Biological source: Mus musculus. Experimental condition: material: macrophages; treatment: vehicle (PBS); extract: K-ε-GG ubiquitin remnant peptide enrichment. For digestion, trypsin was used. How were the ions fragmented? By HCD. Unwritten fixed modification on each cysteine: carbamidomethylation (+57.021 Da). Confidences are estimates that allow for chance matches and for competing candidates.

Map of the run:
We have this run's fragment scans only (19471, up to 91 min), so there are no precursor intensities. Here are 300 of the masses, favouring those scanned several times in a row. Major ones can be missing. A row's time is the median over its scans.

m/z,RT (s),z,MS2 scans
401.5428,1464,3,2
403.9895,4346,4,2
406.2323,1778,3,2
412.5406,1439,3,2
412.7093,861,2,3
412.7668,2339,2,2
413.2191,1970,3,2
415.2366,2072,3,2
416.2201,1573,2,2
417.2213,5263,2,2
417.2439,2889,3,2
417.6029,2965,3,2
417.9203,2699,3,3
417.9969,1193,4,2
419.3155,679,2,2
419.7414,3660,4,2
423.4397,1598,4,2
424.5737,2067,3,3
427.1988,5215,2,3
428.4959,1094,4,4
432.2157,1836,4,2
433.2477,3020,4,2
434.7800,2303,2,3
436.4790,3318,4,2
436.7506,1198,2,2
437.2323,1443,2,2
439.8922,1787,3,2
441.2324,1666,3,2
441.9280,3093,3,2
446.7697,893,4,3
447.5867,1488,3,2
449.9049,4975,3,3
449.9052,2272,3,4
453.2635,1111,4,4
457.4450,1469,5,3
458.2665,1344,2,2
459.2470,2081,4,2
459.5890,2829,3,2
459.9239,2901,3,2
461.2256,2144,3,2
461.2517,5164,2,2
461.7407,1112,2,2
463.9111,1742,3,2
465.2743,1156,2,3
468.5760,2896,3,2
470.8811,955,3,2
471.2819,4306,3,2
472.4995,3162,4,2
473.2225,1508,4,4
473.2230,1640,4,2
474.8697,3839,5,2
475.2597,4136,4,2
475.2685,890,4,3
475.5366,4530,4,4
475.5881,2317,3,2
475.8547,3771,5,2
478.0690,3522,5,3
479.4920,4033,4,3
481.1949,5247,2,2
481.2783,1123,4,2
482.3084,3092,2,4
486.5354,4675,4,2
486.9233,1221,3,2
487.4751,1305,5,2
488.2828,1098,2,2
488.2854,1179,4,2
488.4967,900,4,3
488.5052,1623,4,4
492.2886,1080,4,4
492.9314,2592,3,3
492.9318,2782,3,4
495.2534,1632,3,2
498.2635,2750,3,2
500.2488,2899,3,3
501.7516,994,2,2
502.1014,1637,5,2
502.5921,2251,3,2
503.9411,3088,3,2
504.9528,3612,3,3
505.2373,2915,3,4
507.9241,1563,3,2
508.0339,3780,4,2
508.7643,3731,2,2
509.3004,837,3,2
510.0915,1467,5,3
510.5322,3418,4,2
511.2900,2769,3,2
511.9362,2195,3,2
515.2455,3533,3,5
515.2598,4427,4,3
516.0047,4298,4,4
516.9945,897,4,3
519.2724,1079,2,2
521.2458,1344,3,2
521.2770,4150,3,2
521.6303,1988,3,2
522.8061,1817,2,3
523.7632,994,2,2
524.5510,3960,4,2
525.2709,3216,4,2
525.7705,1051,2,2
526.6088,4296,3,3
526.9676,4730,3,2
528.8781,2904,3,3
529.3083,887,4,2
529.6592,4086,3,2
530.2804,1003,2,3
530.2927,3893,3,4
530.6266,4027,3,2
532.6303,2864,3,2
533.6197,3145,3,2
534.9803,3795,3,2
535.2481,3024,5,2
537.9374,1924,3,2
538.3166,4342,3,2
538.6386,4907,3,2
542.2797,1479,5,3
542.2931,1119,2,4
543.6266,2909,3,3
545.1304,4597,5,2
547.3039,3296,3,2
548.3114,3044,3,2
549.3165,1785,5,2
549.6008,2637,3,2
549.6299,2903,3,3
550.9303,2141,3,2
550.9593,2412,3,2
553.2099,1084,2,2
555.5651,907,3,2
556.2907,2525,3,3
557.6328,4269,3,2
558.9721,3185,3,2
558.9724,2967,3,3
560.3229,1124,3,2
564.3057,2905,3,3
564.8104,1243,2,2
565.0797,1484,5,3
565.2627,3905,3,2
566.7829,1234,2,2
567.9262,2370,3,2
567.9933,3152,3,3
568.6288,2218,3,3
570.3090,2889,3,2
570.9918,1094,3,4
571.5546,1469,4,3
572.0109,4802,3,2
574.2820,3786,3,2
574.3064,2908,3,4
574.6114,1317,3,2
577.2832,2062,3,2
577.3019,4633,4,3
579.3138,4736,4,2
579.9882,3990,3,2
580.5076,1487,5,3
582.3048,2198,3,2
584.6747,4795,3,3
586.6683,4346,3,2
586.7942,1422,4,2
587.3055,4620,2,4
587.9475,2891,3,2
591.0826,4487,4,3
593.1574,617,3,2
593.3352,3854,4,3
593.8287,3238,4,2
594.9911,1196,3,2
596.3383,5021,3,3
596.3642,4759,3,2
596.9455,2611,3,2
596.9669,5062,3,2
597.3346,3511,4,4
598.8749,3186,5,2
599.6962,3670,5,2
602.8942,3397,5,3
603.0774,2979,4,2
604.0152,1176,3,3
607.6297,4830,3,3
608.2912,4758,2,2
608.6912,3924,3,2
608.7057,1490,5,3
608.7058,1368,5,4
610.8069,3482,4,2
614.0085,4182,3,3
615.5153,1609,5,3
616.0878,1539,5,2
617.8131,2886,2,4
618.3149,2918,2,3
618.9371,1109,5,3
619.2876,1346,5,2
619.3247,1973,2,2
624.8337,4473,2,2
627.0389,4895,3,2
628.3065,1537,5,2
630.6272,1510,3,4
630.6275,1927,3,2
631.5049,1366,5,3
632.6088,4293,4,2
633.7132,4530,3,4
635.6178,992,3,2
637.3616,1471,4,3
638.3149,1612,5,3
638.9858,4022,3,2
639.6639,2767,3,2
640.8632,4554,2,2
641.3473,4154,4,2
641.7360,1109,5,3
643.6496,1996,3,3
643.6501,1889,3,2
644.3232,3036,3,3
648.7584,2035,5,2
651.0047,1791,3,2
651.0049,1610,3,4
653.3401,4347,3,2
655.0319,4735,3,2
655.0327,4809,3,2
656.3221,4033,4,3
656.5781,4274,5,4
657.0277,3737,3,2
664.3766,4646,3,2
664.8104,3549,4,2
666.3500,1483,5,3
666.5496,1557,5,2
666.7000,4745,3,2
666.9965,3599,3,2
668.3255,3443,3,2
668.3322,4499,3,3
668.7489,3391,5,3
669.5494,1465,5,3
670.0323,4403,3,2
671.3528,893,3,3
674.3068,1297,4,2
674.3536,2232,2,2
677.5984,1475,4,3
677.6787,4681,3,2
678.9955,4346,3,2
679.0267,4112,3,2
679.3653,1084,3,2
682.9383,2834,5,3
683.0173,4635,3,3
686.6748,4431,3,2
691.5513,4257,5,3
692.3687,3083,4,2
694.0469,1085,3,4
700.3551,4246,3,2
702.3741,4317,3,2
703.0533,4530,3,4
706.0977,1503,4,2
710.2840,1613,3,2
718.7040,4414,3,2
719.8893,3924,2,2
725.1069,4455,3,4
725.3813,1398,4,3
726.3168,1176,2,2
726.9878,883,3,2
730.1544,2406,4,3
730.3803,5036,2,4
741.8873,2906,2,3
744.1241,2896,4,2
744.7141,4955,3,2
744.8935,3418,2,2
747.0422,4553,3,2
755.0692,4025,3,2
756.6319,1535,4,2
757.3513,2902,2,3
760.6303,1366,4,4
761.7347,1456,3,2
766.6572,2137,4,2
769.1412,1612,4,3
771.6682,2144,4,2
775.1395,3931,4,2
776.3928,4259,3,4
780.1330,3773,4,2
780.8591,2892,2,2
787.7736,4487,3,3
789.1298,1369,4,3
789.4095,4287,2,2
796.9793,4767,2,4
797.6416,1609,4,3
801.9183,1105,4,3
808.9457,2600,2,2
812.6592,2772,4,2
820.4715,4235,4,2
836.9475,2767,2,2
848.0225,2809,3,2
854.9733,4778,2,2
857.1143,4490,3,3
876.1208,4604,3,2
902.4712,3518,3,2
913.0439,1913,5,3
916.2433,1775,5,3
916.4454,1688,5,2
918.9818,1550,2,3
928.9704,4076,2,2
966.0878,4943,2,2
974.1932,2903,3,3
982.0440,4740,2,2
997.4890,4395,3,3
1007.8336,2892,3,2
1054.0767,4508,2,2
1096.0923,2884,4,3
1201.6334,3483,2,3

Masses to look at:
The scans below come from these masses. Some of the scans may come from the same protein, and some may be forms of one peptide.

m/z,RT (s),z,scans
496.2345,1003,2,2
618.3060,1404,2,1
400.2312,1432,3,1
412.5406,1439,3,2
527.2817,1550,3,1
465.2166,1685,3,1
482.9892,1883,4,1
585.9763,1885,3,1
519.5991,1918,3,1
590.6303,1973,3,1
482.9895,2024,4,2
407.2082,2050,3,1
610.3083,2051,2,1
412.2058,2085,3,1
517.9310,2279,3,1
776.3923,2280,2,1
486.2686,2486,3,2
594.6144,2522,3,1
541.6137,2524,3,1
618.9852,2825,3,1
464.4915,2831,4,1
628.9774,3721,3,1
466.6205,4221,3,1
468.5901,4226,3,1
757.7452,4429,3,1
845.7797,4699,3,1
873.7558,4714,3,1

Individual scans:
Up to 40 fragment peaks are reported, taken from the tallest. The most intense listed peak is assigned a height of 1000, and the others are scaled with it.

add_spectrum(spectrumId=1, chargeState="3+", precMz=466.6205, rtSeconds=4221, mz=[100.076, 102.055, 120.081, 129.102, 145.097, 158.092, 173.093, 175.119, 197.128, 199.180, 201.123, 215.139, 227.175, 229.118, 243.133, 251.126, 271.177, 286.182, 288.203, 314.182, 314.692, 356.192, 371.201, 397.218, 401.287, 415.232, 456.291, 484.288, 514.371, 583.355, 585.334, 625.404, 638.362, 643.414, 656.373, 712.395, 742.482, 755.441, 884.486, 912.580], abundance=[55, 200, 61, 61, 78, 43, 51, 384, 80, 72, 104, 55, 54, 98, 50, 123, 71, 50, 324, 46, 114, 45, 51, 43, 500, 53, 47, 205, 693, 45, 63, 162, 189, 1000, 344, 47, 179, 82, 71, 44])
Labelled peaks: 175.119 [y1], 288.203 [y2], 401.287 [y3], 514.371 [y4], 643.414 [y5], 742.482 [y6], 912.580 [y8], 173.093 [b2], 415.232 [b3], 656.373 [b6], 755.441 [b7], 884.486 [b8], 158.092 [y1-NH3], 271.177 [y2-NH3], 625.404 [y5-H2O], 397.218 [b3-H2O], 638.362 [b6-H2O], 145.097 [a2], 199.180 [internal LL-CO], 201.123 [internal VE-CO], 215.139 [internal EL-CO], 227.175 [internal LL], 229.118 [internal VE], 243.133 [internal EL], 314.182 [internal K(gg)A], 371.201 [internal K(gg)AG], 484.288 [internal K(gg)AGL], 102.055 [imm(E)]
Interpretation: ATK(gg)AGLVELLLR
Match confidence: firm

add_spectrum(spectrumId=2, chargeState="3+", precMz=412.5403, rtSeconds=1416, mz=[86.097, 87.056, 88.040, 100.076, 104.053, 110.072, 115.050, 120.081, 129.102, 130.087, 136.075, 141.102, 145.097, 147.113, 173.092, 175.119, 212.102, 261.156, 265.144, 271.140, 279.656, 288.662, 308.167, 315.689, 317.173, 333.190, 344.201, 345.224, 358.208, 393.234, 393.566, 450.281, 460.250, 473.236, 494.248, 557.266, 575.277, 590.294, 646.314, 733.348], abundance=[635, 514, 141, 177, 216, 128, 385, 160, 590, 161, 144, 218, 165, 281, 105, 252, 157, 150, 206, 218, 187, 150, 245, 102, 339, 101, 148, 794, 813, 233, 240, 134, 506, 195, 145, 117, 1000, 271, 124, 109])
Labelled peaks: 175.119 [y1], 345.224 [y3], 460.250 [y4], 575.277 [y5], 646.314 [y6], 733.348 [y7], 590.294 [b4], 557.266 [y5-H2O], 86.097 [imm(L/I)], 88.040 [imm(D)], 104.053 [imm(M)]
Interpretation: LK(gg)M(ox)SADDGIR
Match confidence: firm

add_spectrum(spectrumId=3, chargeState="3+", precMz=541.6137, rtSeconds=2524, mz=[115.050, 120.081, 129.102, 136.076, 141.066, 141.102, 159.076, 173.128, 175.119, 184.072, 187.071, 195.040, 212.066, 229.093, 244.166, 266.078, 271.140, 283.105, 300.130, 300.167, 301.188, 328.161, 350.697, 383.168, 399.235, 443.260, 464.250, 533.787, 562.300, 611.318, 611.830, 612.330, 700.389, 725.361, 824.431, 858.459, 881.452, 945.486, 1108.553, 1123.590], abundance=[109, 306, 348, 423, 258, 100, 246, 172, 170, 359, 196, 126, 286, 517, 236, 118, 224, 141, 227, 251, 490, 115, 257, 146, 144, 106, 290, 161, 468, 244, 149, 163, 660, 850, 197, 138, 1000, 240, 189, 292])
Labelled peaks: 244.166 [y2], 301.188 [y3], 464.250 [y4], 611.318 [y5], 725.361 [y6], 824.431 [y7], 881.452 [y8], 1123.590 [y9], 562.300 [y9++], 611.830 [y10++], 229.093 [b2], 300.130 [b3], 129.102 [y1-H2O], 212.066 [b2-NH3], 283.105 [b3-NH3], 383.168 [b4-H2O], 271.140 [internal GVN], 300.167 [internal K(gg)G], 399.235 [internal VK(gg)G], 443.260 [internal TVK(gg)], 120.081 [imm(F)], 136.076 [imm(Y)], 612.330 [y10++ M+1]
Interpretation: NNATVK(gg)GVNFYGPK
Match confidence: firm

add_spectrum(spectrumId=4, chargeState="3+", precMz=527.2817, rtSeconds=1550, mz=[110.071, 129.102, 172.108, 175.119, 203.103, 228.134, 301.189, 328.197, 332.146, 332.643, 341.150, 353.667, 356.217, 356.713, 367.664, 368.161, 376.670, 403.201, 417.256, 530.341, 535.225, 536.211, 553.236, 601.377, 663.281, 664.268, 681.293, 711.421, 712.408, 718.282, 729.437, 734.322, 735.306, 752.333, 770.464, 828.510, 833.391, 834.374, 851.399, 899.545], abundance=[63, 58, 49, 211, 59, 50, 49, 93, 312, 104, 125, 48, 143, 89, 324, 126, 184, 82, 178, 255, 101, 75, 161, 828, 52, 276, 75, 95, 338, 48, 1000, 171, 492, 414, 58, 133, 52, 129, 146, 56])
Labelled peaks: 175.119 [y1], 417.256 [y2], 530.341 [y3], 601.377 [y4], 301.189 [y4++], 729.437 [y5], 828.510 [y6], 899.545 [y7], 553.236 [b5], 681.293 [b6], 341.150 [b6++], 752.333 [b7], 376.670 [b7++], 851.399 [b8], 712.408 [y5-NH3], 535.225 [b5-H2O], 536.211 [b5-NH3], 663.281 [b6-H2O], 664.268 [b6-NH3], 332.146 [b6-H2O++], 734.322 [b7-H2O], 735.306 [b7-NH3], 367.664 [b7-H2O++], 368.161 [b7-NH3++], 833.391 [b8-H2O], 834.374 [b8-NH3], 172.108 [a2], 228.134 [internal VQ], 110.071 [imm(H)]
Interpretation: QATHDQAVQALK(gg)R
Match confidence: firm

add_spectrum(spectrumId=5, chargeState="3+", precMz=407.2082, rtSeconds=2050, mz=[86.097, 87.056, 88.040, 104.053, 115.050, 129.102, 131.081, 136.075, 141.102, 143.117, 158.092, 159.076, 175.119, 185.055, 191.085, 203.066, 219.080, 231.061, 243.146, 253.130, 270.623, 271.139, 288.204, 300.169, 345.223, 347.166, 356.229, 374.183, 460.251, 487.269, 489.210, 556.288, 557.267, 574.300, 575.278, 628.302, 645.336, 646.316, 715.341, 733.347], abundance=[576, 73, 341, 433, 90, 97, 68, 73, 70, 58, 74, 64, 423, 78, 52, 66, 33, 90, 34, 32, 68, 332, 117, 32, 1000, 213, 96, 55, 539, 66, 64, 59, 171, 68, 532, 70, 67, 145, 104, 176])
Against scan 2, the neutral mass is about 16.00 Da lighter. Shared peaks include that scan's y1, y3, y4, y5, y6 and y7. Shifted by that mass: scan 2's b4 to 574.300.
Labelled peaks: 175.119 [y1], 288.204 [y2], 345.223 [y3], 460.251 [y4], 575.278 [y5], 646.316 [y6], 733.347 [y7], 356.229 [b2], 487.269 [b3], 574.300 [b4], 645.336 [b5], 158.092 [y1-NH3], 715.341 [y7-H2O], 556.288 [b4-H2O], 131.081 [internal SA-CO], 159.076 [internal SA], 191.085 [internal MS-CO], 203.066 [internal DD-CO], 219.080 [internal MS], 231.061 [internal DD], 374.183 [internal K(gg)M], 86.097 [imm(L/I)], 88.040 [imm(D)], 104.053 [imm(M)]
Interpretation: LK(gg)MSADDGIR
Match confidence: firm

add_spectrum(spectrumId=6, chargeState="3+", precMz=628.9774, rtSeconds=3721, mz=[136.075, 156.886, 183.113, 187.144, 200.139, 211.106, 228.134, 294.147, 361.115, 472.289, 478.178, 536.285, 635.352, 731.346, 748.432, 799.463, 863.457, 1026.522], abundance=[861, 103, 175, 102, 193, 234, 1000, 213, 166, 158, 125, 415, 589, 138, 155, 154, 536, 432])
Labelled peaks: 294.147 [y2], 536.285 [y3], 635.352 [y4], 748.432 [y5], 863.457 [y6], 1026.522 [y7], 228.134 [b2], 472.289 [y3-CH4SO], 799.463 [y6-CH4SO], 211.106 [b2-NH3], 200.139 [a2], 361.115 [internal MND], 136.075 [imm(Y)]
Interpretation: LNLSMNDAYDIVK(gg)M(ox)K
Match confidence: firm

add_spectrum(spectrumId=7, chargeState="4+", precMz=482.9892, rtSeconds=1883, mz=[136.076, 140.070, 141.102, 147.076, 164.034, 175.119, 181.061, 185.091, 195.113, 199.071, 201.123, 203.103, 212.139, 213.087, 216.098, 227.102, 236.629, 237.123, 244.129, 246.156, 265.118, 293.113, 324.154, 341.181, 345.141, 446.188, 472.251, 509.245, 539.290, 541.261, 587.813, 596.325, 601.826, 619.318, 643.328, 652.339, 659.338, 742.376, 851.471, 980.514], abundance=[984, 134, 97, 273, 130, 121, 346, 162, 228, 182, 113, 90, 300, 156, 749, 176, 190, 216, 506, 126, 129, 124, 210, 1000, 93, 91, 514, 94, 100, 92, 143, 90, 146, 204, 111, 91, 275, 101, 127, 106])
Labelled peaks: 147.076 [y1], 244.129 [y2], 341.181 [y3], 596.325 [y9++], 742.376 [y11++], 216.098 [b2], 345.141 [b3], 446.188 [b4], 227.102 [y2-NH3], 324.154 [y3-NH3], 587.813 [y9-NH3++], 652.339 [y10-NH3++], 199.071 [b2-NH3], 195.113 [internal PP], 237.123 [internal TY-CO], 265.118 [internal TY], 293.113 [internal YE], 509.245 [internal HEK(gg)], 136.076 [imm(Y)]
Interpretation: SQETYETLKHEK(gg)PPQ
Match confidence: good
Runners-up: SQETYETLK(gg)HEKPPQ - speculative
Too few site-determining ions to place the modification firmly.

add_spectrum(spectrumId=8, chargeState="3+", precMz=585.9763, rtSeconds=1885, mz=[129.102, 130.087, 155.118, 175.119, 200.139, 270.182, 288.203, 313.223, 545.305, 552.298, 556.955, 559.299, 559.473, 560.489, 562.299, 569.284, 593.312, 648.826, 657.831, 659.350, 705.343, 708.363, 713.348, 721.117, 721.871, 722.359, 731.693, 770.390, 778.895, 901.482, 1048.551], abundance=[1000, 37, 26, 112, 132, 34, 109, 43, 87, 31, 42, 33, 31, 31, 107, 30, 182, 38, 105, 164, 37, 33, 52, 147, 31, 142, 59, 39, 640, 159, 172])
Labelled peaks: 175.119 [y1], 288.203 [y2], 545.305 [y4], 659.350 [y5], 901.482 [y6], 1048.551 [y7], 593.312 [y8++], 657.831 [y9++], 722.359 [y10++], 778.895 [y11++], 562.299 [y12+++], 200.139 [b2], 313.223 [b3], 708.363 [b6], 648.826 [y9-H2O++], 713.348 [y10-H2O++], 770.390 [y11-NH3++]
Interpretation: AKLEEHFK(gg)NQELR
Match confidence: firm

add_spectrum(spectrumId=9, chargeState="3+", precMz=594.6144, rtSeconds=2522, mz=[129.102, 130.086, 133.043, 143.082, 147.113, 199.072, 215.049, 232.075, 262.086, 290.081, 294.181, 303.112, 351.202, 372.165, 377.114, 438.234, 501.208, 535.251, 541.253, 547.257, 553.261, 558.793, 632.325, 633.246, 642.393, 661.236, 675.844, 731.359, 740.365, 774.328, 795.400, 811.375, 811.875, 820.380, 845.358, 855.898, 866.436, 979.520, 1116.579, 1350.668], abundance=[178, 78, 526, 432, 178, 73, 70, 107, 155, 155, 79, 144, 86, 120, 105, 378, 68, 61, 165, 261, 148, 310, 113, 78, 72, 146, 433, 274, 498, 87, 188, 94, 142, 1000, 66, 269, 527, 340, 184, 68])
Labelled peaks: 147.113 [y1], 294.181 [y2], 351.202 [y3], 438.234 [y4], 553.261 [y5], 795.400 [y6], 866.436 [y7], 979.520 [y8], 1116.579 [y9], 558.793 [y9++], 632.325 [y10++], 1350.668 [y11], 675.844 [y11++], 740.365 [y12++], 820.380 [y13++], 547.257 [y13+++], 855.898 [y14++], 143.082 [b2], 303.112 [b3], 129.102 [y1-H2O], 130.086 [y1-NH3], 535.251 [y5-H2O], 731.359 [y12-H2O++], 811.375 [y13-H2O++], 232.075 [internal AC], 262.086 [internal CE-CO], 290.081 [internal CE], 372.165 [internal SFH], 377.114 [internal CES], 501.208 [internal ESFH], 133.043 [imm(C(cam))], 811.875 [y13-H2O++ M+1]
Interpretation: AACESFHLAK(gg)DSGFK
Match confidence: firm

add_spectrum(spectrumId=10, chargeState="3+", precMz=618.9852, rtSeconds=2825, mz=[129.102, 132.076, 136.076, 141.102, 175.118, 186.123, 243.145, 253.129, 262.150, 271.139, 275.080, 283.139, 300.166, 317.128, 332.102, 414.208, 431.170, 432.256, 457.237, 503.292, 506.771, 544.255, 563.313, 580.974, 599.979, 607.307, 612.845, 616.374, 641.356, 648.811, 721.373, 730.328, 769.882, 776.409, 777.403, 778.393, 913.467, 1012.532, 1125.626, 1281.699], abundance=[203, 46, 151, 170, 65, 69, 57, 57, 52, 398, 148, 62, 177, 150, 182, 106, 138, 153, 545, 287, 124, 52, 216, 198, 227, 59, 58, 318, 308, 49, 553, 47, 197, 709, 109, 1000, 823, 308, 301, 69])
Labelled peaks: 175.118 [y1], 262.150 [y2], 432.256 [y4], 503.292 [y5], 616.374 [y6], 776.409 [y7], 913.467 [y8], 457.237 [y8++], 1012.532 [y9], 506.771 [y9++], 1125.626 [y10], 563.313 [y10++], 612.845 [y11++], 1281.699 [y12], 641.356 [y12++], 721.373 [y13++], 778.393 [y14++], 599.979 [y15+++], 300.166 [b2], 414.208 [b3], 730.328 [b6], 243.145 [y5-H2O++], 769.882 [y14-NH3++], 283.139 [b2-NH3], 275.080 [internal NC], 317.128 [internal CGV], 332.102 [internal NCG], 431.170 [internal NCGV]
Interpretation: GK(gg)NCGVLVHCLAGISR
Match confidence: firm

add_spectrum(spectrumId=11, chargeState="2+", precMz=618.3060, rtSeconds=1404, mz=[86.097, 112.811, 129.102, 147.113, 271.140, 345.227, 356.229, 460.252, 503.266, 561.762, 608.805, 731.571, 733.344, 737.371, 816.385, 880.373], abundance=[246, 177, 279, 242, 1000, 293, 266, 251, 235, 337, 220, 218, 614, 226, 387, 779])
The same neutral mass as scan 2, in a different charge state and at about the same time. Recurring here: scan 2's y3, y4 and y7.
Labelled peaks: 345.227 [y3], 460.252 [y4], 733.344 [y7], 880.373 [y8], 561.762 [y9++], 356.229 [b2], 503.266 [b3], 816.385 [y8-CH4SO], 86.097 [imm(L/I)]
Interpretation: LK(gg)M(ox)SADDGIR
Match confidence: firm

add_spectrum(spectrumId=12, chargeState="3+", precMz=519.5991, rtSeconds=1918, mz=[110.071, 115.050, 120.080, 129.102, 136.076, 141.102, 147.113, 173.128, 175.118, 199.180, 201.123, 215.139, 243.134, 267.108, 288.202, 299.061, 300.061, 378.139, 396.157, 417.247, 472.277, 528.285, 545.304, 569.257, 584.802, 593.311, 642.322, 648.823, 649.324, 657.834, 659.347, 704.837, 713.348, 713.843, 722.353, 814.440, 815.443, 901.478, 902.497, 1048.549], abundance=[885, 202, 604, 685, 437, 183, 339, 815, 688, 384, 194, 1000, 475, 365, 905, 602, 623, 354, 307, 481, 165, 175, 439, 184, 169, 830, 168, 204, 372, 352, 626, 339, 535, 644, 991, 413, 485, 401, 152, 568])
Compared with scan 8, the neutral mass is about 199.13 Da lighter. Shared peaks include that scan's y2, y4, y5, y6, y7, y8++, y9++ and y10++.
Labelled peaks: 175.118 [y1], 288.202 [y2], 417.247 [y3], 545.304 [y4], 659.347 [y5], 901.478 [y6], 1048.549 [y7], 593.311 [y8++], 657.834 [y9++], 722.353 [y10++], 243.134 [b2], 528.285 [y4-NH3], 642.322 [y5-NH3], 584.802 [y8-NH3++], 648.823 [y9-H2O++], 649.324 [y9-NH3++], 713.348 [y10-H2O++], 713.843 [y10-NH3++], 215.139 [a2], 267.108 [internal EH], 110.071 [imm(H)], 120.080 [imm(F)]
Interpretation: LEEHFK(gg)NQELR
Match confidence: firm

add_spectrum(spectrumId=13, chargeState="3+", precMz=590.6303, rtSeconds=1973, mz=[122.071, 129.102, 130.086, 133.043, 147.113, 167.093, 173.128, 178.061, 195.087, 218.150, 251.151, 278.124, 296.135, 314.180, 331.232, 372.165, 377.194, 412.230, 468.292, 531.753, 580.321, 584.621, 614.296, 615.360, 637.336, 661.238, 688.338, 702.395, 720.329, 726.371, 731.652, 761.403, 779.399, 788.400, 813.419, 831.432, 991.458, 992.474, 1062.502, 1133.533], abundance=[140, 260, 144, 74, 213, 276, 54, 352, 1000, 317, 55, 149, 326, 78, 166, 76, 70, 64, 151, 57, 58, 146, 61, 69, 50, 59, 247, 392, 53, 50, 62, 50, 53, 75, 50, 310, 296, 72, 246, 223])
Labelled peaks: 147.113 [y1], 218.150 [y2], 331.232 [y3], 468.292 [y4], 615.360 [y5], 702.395 [y6], 831.432 [y7], 991.458 [y8], 1062.502 [y9], 531.753 [y9++], 1133.533 [y10], 688.338 [y11++], 788.400 [y13++], 195.087 [b2], 296.135 [b3], 637.336 [b5], 720.329 [b12++], 129.102 [y1-H2O], 130.086 [y1-NH3], 813.419 [y7-H2O], 779.399 [y13-H2O++], 278.124 [b3-H2O], 377.194 [b4-H2O], 761.403 [b7-H2O], 167.093 [a2], 584.621 [precursor-H2O+++], 251.151 [internal HL], 314.180 [internal K(gg)A], 372.165 [internal SFH], 580.321 [internal HTVK(gg)], 133.043 [imm(C(cam))]
Interpretation: GHTVK(gg)AACESFHLAK
Match confidence: firm

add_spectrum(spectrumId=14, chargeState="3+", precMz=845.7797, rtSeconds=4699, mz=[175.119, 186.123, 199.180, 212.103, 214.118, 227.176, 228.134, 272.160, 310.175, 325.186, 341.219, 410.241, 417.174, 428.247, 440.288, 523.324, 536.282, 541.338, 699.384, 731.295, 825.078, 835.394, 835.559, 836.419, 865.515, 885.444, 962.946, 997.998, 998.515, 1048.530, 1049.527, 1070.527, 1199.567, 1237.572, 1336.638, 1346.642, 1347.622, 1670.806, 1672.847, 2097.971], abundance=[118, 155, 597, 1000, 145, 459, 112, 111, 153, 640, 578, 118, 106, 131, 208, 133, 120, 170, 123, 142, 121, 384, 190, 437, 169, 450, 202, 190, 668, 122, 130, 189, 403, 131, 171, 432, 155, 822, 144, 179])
Labelled peaks: 310.175 [y2], 699.384 [y4], 885.444 [y6], 1070.527 [y8], 1199.567 [y9], 1346.642 [y10], 1670.806 [y13], 997.998 [y16++], 1048.530 [y17++], 227.176 [b2], 341.219 [b3], 440.288 [b4], 541.338 [b5], 865.515 [b8], 523.324 [b5-H2O], 199.180 [a2], 186.123 [internal NV-CO], 212.103 [internal PN], 214.118 [internal NV], 228.134 [internal LN], 325.186 [internal PNL], 536.282 [internal PNLPN]
Interpretation: ILNVTPNLPNLFENAGEFK(gg)YK
Match confidence: firm

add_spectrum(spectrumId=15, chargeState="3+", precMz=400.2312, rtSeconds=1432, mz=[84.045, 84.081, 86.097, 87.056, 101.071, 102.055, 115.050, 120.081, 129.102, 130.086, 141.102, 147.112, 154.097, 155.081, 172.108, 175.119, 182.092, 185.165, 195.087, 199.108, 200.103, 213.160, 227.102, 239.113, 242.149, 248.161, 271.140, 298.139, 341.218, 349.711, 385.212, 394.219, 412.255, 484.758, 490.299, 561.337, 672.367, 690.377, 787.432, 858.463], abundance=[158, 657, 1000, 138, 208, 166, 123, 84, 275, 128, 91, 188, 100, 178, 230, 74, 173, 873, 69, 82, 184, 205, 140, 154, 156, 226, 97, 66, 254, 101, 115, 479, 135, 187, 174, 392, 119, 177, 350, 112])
Labelled peaks: 147.112 [y1], 248.161 [y2], 490.299 [y3], 561.337 [y4], 690.377 [y5], 787.432 [y6], 394.219 [y6++], 858.463 [y7], 213.160 [b2], 341.218 [b3], 412.255 [b4], 129.102 [y1-H2O], 130.086 [y1-NH3], 672.367 [y5-H2O], 385.212 [y6-H2O++], 484.758 [y8-H2O++], 185.165 [a2], 172.108 [internal QA-CO], 199.108 [internal PE-CO], 200.103 [internal QA], 227.102 [internal PE], 242.149 [internal IQ], 298.139 [internal APE], 84.045 [imm(E-H2O)], 84.081 [imm(K-NH3)], 86.097 [imm(L/I)], 101.071 [imm(Q)], 102.055 [imm(E)]
Interpretation: VIQAPEAK(gg)TK
Match confidence: firm

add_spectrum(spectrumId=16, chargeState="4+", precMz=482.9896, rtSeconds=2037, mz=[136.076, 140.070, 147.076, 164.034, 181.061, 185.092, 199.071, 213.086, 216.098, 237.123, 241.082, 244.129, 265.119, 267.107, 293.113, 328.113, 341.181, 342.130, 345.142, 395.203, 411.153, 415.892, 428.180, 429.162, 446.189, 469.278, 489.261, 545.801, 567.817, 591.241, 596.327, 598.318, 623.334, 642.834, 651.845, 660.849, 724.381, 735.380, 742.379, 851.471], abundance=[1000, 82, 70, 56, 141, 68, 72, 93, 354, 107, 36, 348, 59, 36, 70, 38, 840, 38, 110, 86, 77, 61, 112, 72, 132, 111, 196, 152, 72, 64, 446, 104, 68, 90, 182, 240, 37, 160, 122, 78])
The same precursor as scan 7, but 3 min later. A modification may sit on another residue here, which would move the fragments between the two sites. Shared peaks include that scan's b2, b3, b4, y1, y2, y3, y9++ and y11++.
Labelled peaks: 147.076 [y1], 244.129 [y2], 341.181 [y3], 469.278 [y4], 598.318 [y5], 735.380 [y6], 489.261 [y7++], 545.801 [y8++], 596.327 [y9++], 660.849 [y10++], 742.379 [y11++], 216.098 [b2], 345.142 [b3], 446.189 [b4], 651.845 [y10-H2O++], 199.071 [b2-NH3], 328.113 [b3-NH3], 428.180 [b4-H2O], 429.162 [b4-NH3], 591.241 [b5-H2O], 237.123 [internal TY-CO], 265.119 [internal TY], 267.107 [internal HE], 293.113 [internal YE], 395.203 [internal HEK], 136.076 [imm(Y)]
Interpretation: SQETYETLK(gg)HEKPPQ
Match confidence: firm

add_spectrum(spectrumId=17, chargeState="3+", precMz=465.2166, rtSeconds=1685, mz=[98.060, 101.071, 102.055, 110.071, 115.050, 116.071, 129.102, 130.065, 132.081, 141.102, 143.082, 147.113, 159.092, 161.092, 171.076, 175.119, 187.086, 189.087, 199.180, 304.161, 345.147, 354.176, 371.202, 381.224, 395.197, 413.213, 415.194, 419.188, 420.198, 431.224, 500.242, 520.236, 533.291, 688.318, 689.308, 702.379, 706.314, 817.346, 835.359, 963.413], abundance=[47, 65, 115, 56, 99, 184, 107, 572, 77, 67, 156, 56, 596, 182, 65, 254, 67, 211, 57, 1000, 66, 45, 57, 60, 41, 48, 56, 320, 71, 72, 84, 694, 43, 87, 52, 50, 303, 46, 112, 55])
Labelled peaks: 175.119 [y1], 304.161 [y2], 419.188 [y3], 520.236 [y4], 706.314 [y5], 835.359 [y6], 963.413 [y7], 189.087 [b2], 431.224 [b3], 345.147 [y5-NH3++], 817.346 [y6-H2O], 171.076 [b2-H2O], 413.213 [b3-H2O], 161.092 [a2], 371.202 [internal K(gg)Q], 500.242 [internal K(gg)QE], 101.071 [imm(Q)], 102.055 [imm(E)], 159.092 [imm(W)]
Interpretation: STK(gg)QEWTDER
Match confidence: firm

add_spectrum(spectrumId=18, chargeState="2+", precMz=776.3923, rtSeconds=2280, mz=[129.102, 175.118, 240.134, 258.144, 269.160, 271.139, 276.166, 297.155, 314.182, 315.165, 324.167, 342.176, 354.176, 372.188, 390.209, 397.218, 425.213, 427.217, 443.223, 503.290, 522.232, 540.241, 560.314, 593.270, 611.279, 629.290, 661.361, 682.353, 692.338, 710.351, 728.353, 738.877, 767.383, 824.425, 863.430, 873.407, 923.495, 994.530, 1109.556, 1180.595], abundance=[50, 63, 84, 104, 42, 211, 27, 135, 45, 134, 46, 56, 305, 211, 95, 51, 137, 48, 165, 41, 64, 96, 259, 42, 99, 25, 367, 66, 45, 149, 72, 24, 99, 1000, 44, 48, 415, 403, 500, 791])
Labelled peaks: 175.118 [y1], 276.166 [y2], 390.209 [y3], 503.290 [y4], 560.314 [y5], 661.361 [y6], 824.425 [y7], 923.495 [y8], 994.530 [y9], 1109.556 [y10], 1180.595 [y11], 372.188 [b2], 443.223 [b3], 629.290 [b5], 728.353 [b6], 354.176 [b2-H2O], 425.213 [b3-H2O], 540.241 [b4-H2O], 611.279 [b5-H2O], 710.351 [b6-H2O], 873.407 [b7-H2O], 767.383 [precursor-H2O++], 314.182 [internal K(gg)A]
Interpretation: EK(gg)ADAVYTGLNTR
Match confidence: firm

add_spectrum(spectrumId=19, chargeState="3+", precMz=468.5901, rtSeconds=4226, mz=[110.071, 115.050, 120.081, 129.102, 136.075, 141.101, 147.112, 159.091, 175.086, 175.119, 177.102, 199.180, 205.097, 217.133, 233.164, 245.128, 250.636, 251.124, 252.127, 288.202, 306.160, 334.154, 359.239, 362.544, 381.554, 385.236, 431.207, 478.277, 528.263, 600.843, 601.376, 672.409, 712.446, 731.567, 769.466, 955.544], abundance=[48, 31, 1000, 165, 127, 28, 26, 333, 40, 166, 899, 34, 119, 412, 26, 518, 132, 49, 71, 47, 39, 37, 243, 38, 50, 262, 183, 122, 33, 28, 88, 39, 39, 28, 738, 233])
Labelled peaks: 175.119 [y1], 288.202 [y2], 359.239 [y3], 601.376 [y4], 672.409 [y5], 769.466 [y6], 385.236 [y6++], 955.544 [y7], 478.277 [y7++], 205.097 [b2], 431.207 [b4-H2O], 177.102 [a2], 217.133 [internal FP-CO], 245.128 [internal FP], 306.160 [internal FW-CO], 334.154 [internal FW], 528.263 [internal PFWP], 120.081 [imm(F)], 159.091 [imm(W)]
Interpretation: GFPFWPAK(gg)ALR
Match confidence: firm

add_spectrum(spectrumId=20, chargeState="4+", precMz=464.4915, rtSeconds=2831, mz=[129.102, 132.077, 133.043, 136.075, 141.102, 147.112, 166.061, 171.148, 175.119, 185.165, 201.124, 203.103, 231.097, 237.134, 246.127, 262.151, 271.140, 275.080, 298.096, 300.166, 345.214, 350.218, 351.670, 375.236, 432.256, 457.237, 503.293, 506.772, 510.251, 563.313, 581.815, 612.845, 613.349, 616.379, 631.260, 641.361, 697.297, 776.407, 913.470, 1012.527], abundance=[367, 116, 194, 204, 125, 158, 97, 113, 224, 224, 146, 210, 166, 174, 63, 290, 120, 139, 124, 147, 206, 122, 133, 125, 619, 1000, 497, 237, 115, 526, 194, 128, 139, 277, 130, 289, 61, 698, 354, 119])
Same neutral mass as scan 10, in a different charge state and at about the same time. The peaks in common include that scan's y7, y8, y8++, y9, y9++, y10++, y11++ and y12++.
Labelled peaks: 175.119 [y1], 262.151 [y2], 375.236 [y3], 432.256 [y4], 503.293 [y5], 616.379 [y6], 776.407 [y7], 913.470 [y8], 457.237 [y8++], 1012.527 [y9], 506.772 [y9++], 563.313 [y10++], 612.845 [y11++], 641.361 [y12++], 300.166 [b2], 631.260 [b5], 201.124 [internal IS], 237.134 [internal VH], 275.080 [internal NC], 298.096 [internal HC], 350.218 [internal LVH], 510.251 [internal LVHC], 133.043 [imm(C(cam))], 613.349 [y11++ M+1]
Interpretation: GK(gg)NCGVLVHCLAGISR
Match confidence: firm

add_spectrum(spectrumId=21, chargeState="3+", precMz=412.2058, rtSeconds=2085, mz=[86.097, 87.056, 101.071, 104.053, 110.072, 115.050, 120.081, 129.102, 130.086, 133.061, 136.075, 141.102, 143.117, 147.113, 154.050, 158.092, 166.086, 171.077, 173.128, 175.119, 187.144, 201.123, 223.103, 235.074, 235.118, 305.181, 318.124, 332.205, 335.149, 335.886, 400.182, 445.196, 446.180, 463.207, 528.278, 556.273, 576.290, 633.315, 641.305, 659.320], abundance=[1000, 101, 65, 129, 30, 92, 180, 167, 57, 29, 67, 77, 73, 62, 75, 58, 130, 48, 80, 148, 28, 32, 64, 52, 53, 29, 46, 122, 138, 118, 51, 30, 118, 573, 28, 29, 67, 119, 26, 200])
Labelled peaks: 175.119 [y1], 335.149 [y2], 463.207 [y3], 576.290 [y4], 633.315 [y5], 659.320 [b5], 158.092 [y1-NH3], 318.124 [y2-NH3], 445.196 [y3-H2O], 446.180 [y3-NH3], 641.305 [b5-H2O], 528.278 [internal K(gg)DLG], 86.097 [imm(L/I)], 101.071 [imm(Q)], 104.053 [imm(M)]
Interpretation: MK(gg)DLGIQCR
Match confidence: firm

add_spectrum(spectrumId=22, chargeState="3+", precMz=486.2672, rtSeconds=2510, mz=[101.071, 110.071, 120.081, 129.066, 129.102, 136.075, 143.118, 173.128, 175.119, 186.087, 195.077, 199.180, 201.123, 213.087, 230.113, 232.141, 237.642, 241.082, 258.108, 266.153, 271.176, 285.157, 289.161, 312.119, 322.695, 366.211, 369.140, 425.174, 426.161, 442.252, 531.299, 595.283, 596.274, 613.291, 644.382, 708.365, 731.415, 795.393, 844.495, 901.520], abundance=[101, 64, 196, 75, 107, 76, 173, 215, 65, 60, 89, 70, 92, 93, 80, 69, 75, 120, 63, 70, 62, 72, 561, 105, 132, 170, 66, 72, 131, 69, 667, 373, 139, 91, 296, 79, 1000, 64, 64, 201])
Labelled peaks: 175.119 [y1], 232.141 [y2], 289.161 [y3], 531.299 [y4], 266.153 [y4++], 644.382 [y5], 322.695 [y5++], 731.415 [y6], 366.211 [y6++], 844.495 [y7], 901.520 [y8], 258.108 [b2], 613.291 [b7], 241.082 [b2-NH3], 312.119 [b3-NH3], 369.140 [b4-NH3], 425.174 [b5-H2O], 426.161 [b5-NH3], 595.283 [b7-H2O], 708.365 [b8-H2O], 795.393 [b9-H2O], 101.071 [a1], 230.113 [a2], 129.066 [internal AG], 173.128 [internal IS-CO], 186.087 [internal AGG], 201.123 [internal IS], 285.157 [internal GGLG]
Interpretation: QEAGGLGISIK(gg)GGR
Match confidence: firm

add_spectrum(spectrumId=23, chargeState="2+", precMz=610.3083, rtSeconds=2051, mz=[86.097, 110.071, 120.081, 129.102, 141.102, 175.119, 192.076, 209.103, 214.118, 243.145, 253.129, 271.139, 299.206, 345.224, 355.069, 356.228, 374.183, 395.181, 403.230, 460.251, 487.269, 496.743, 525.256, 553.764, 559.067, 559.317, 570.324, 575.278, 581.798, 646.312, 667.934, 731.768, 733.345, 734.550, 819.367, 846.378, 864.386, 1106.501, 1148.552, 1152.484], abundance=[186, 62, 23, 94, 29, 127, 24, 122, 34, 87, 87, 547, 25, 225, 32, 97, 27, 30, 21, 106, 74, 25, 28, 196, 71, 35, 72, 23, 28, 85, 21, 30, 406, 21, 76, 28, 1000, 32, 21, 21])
The same neutral mass as scan 5, in a different charge state and at about the same time. The peaks in common include scan 5's b2, b3, y1, y3, y4, y5, y6 and y7.
Labelled peaks: 175.119 [y1], 345.224 [y3], 460.251 [y4], 575.278 [y5], 646.312 [y6], 733.345 [y7], 864.386 [y8], 553.764 [y9++], 356.228 [b2], 487.269 [b3], 846.378 [y8-H2O], 374.183 [internal K(gg)M], 86.097 [imm(L/I)]
Interpretation: LK(gg)MSADDGIR
Match confidence: firm

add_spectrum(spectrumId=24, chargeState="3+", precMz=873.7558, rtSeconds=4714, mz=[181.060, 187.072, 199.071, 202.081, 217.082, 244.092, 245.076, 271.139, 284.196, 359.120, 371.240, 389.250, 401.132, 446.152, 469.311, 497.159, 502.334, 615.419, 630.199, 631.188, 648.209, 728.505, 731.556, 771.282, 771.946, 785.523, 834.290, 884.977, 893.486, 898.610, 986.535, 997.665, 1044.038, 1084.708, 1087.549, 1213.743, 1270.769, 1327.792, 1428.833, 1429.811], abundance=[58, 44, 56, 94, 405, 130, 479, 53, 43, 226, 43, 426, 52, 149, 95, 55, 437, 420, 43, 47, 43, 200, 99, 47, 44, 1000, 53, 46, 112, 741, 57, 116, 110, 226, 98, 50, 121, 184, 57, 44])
Labelled peaks: 389.250 [y2], 502.334 [y3], 615.419 [y4], 728.505 [y5], 785.523 [y6], 898.610 [y7], 997.665 [y8], 1084.708 [y9], 1213.743 [y10], 1270.769 [y11], 1327.792 [y12], 1428.833 [y13], 771.946 [y14++], 893.486 [y16++], 986.535 [y17++], 1044.038 [y18++], 1087.549 [y19++], 245.076 [b2], 359.120 [b3], 446.152 [b4], 648.209 [b6], 834.290 [b7], 371.240 [y2-H2O], 884.977 [y16-NH3++], 630.199 [b6-H2O], 631.188 [b6-NH3], 217.082 [a2], 187.072 [internal GE], 202.081 [internal NS], 244.092 [internal EN], 284.196 [internal LGL], 469.311 [internal LLK(gg)]
Interpretation: DENSSDWNENTGGESVLGLLLK(gg)K
Match confidence: firm

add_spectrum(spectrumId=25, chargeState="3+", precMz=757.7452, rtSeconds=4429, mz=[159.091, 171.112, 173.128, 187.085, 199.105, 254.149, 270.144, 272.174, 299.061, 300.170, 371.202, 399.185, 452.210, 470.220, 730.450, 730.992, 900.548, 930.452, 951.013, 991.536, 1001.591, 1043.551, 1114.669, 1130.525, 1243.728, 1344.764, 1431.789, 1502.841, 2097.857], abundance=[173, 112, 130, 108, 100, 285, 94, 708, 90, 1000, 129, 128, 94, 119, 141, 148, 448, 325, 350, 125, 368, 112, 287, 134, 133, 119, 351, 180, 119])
Labelled peaks: 730.450 [y5], 900.548 [y7], 1001.591 [y8], 1114.669 [y9], 1243.728 [y10], 1344.764 [y11], 1431.789 [y12], 1502.841 [y13], 951.013 [y17++], 300.170 [b2], 371.202 [b3], 272.174 [a2], 171.112 [internal GL], 199.105 [internal PT], 270.144 [internal APT], 399.185 [internal PTAE], 470.220 [internal PTAEA], 159.091 [imm(W)]
Interpretation: IWAPTAEASTELTGLK(gg)EVIK
Match confidence: firm

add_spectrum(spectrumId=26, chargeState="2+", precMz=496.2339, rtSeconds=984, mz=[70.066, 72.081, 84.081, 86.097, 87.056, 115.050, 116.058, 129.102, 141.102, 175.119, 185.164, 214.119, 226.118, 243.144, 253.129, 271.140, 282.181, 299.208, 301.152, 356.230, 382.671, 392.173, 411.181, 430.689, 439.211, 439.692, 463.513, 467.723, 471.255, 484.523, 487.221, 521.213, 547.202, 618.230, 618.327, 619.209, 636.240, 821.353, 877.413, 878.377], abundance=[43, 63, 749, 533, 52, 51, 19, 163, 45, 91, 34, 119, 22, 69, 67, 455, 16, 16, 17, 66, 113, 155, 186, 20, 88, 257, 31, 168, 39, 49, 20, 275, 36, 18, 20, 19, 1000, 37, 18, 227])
Labelled peaks: 175.119 [y1], 392.173 [y3], 521.213 [y4], 636.240 [y5], 878.377 [y6], 439.692 [y6++], 356.230 [b2], 471.255 [b3], 618.230 [y5-H2O], 619.209 [y5-NH3], 430.689 [y6-H2O++], 86.097 [imm(L/I)]
Interpretation: LK(gg)DEGCR
Match confidence: firm

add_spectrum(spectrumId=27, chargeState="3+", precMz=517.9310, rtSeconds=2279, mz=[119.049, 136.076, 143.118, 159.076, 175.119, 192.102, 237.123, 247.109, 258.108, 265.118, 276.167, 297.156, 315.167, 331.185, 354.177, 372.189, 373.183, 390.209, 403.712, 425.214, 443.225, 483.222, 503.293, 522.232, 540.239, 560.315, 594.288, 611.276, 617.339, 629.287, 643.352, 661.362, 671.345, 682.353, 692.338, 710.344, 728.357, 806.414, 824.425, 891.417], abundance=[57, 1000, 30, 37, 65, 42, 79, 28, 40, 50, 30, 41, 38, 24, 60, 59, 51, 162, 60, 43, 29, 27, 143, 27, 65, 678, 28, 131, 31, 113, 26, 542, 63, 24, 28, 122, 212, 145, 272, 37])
Same neutral mass as scan 18, at another charge and at about the same time. Shared peaks include that scan's b6, y1, y2, y3, y4, y5, y6 and y7.
Labelled peaks: 175.119 [y1], 276.167 [y2], 390.209 [y3], 503.293 [y4], 560.315 [y5], 661.362 [y6], 331.185 [y6++], 824.425 [y7], 372.189 [b2], 443.225 [b3], 629.287 [b5], 728.357 [b6], 891.417 [b7], 373.183 [y3-NH3], 643.352 [y6-H2O], 806.414 [y7-H2O], 403.712 [y7-H2O++], 354.177 [b2-H2O], 425.214 [b3-H2O], 540.239 [b4-H2O], 611.276 [b5-H2O], 710.344 [b6-H2O], 159.076 [internal TG], 237.123 [internal YT-CO], 247.109 [internal YT-H2O], 258.108 [internal ADA], 265.118 [internal YT], 136.076 [imm(Y)]
Interpretation: EK(gg)ADAVYTGLNTR
Match confidence: firm

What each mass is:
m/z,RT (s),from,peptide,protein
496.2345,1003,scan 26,LK(gg)DEGCR,Dusp6
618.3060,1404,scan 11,LK(gg)M(ox)SADDGIR,Sntb2
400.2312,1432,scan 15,VIQAPEAK(gg)TK,Ipo5
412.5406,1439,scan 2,LK(gg)M(ox)SADDGIR,Sntb2
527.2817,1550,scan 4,QATHDQAVQALK(gg)R,Sntb2
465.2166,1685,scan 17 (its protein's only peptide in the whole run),STK(gg)QEWTDER,Gab3 (rests on one peptide)
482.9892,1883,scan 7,SQETYETLKHEK(gg)PPQ (site uncertain),Fcer1g
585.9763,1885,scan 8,AKLEEHFK(gg)NQELR,Ipo5
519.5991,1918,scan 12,LEEHFK(gg)NQELR,Ipo5
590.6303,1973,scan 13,GHTVK(gg)AACESFHLAK,Elp3
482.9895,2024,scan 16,SQETYETLK(gg)HEKPPQ,Fcer1g
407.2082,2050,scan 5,LK(gg)MSADDGIR,Sntb2
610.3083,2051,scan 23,LK(gg)MSADDGIR,Sntb2
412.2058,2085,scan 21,MK(gg)DLGIQCR,Elp3
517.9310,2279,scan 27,EK(gg)ADAVYTGLNTR,Fcer1g
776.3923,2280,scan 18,EK(gg)ADAVYTGLNTR,Fcer1g
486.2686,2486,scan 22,QEAGGLGISIK(gg)GGR,Sntb2
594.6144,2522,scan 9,AACESFHLAK(gg)DSGFK,Elp3
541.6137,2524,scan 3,NNATVK(gg)GVNFYGPK,Dcaf8
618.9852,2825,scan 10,GK(gg)NCGVLVHCLAGISR,Dusp6
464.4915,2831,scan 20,GK(gg)NCGVLVHCLAGISR,Dusp6
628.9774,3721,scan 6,LNLSMNDAYDIVK(gg)M(ox)K,Dusp6
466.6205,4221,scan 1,ATK(gg)AGLVELLLR,Sntb2
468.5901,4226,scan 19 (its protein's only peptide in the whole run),GFPFWPAK(gg)ALR,Zmynd8 (rests on one peptide)
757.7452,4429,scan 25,IWAPTAEASTELTGLK(gg)EVIK,Dcaf8
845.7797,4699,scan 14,ILNVTPNLPNLFENAGEFK(gg)YK,Dusp6
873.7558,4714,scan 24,DENSSDWNENTGGESVLGLLLK(gg)K,Dusp6

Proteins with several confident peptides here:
- Scans 1, 2, 4, 5, 11, 22 and 23: 4 peptides of Beta-2-syntrophin (Sntb2, Q61235). These scans cover residues 7-18, 101-114, 153-165 and 468-477 of its 520 residues.
- Scans 3 and 25: 2 peptides of DDB1- and CUL4-associated factor 8 (Dcaf8, Q8N7N5). These scans cover residues 427-440 and 498-517 of its 591 residues.
- Scans 6, 10, 14, 20, 24 and 26: 5 peptides of Dual specificity protein phosphatase 6 (Dusp6, Q9DBB1). These scans cover residues 99-128, 236-256, 284-299 and 312-326 of its 381 residues.
- Scans 7, 16, 18 and 27: 2 peptides of High affinity immunoglobulin epsilon receptor subunit gamma (Fcer1g, P20491). These scans cover residues 59-86 of its 86 residues.
- Scans 8, 12 and 15: 3 peptides of Importin-5 (Ipo5, Q8BKC5). These scans cover residues 799-811 and 954-963 of its 1097 residues.
- Scans 9, 13 and 21: 3 peptides of Elongator complex protein 3 (Elp3, Q9CZX0). These scans cover residues 261-280 and 391-399 of its 547 residues.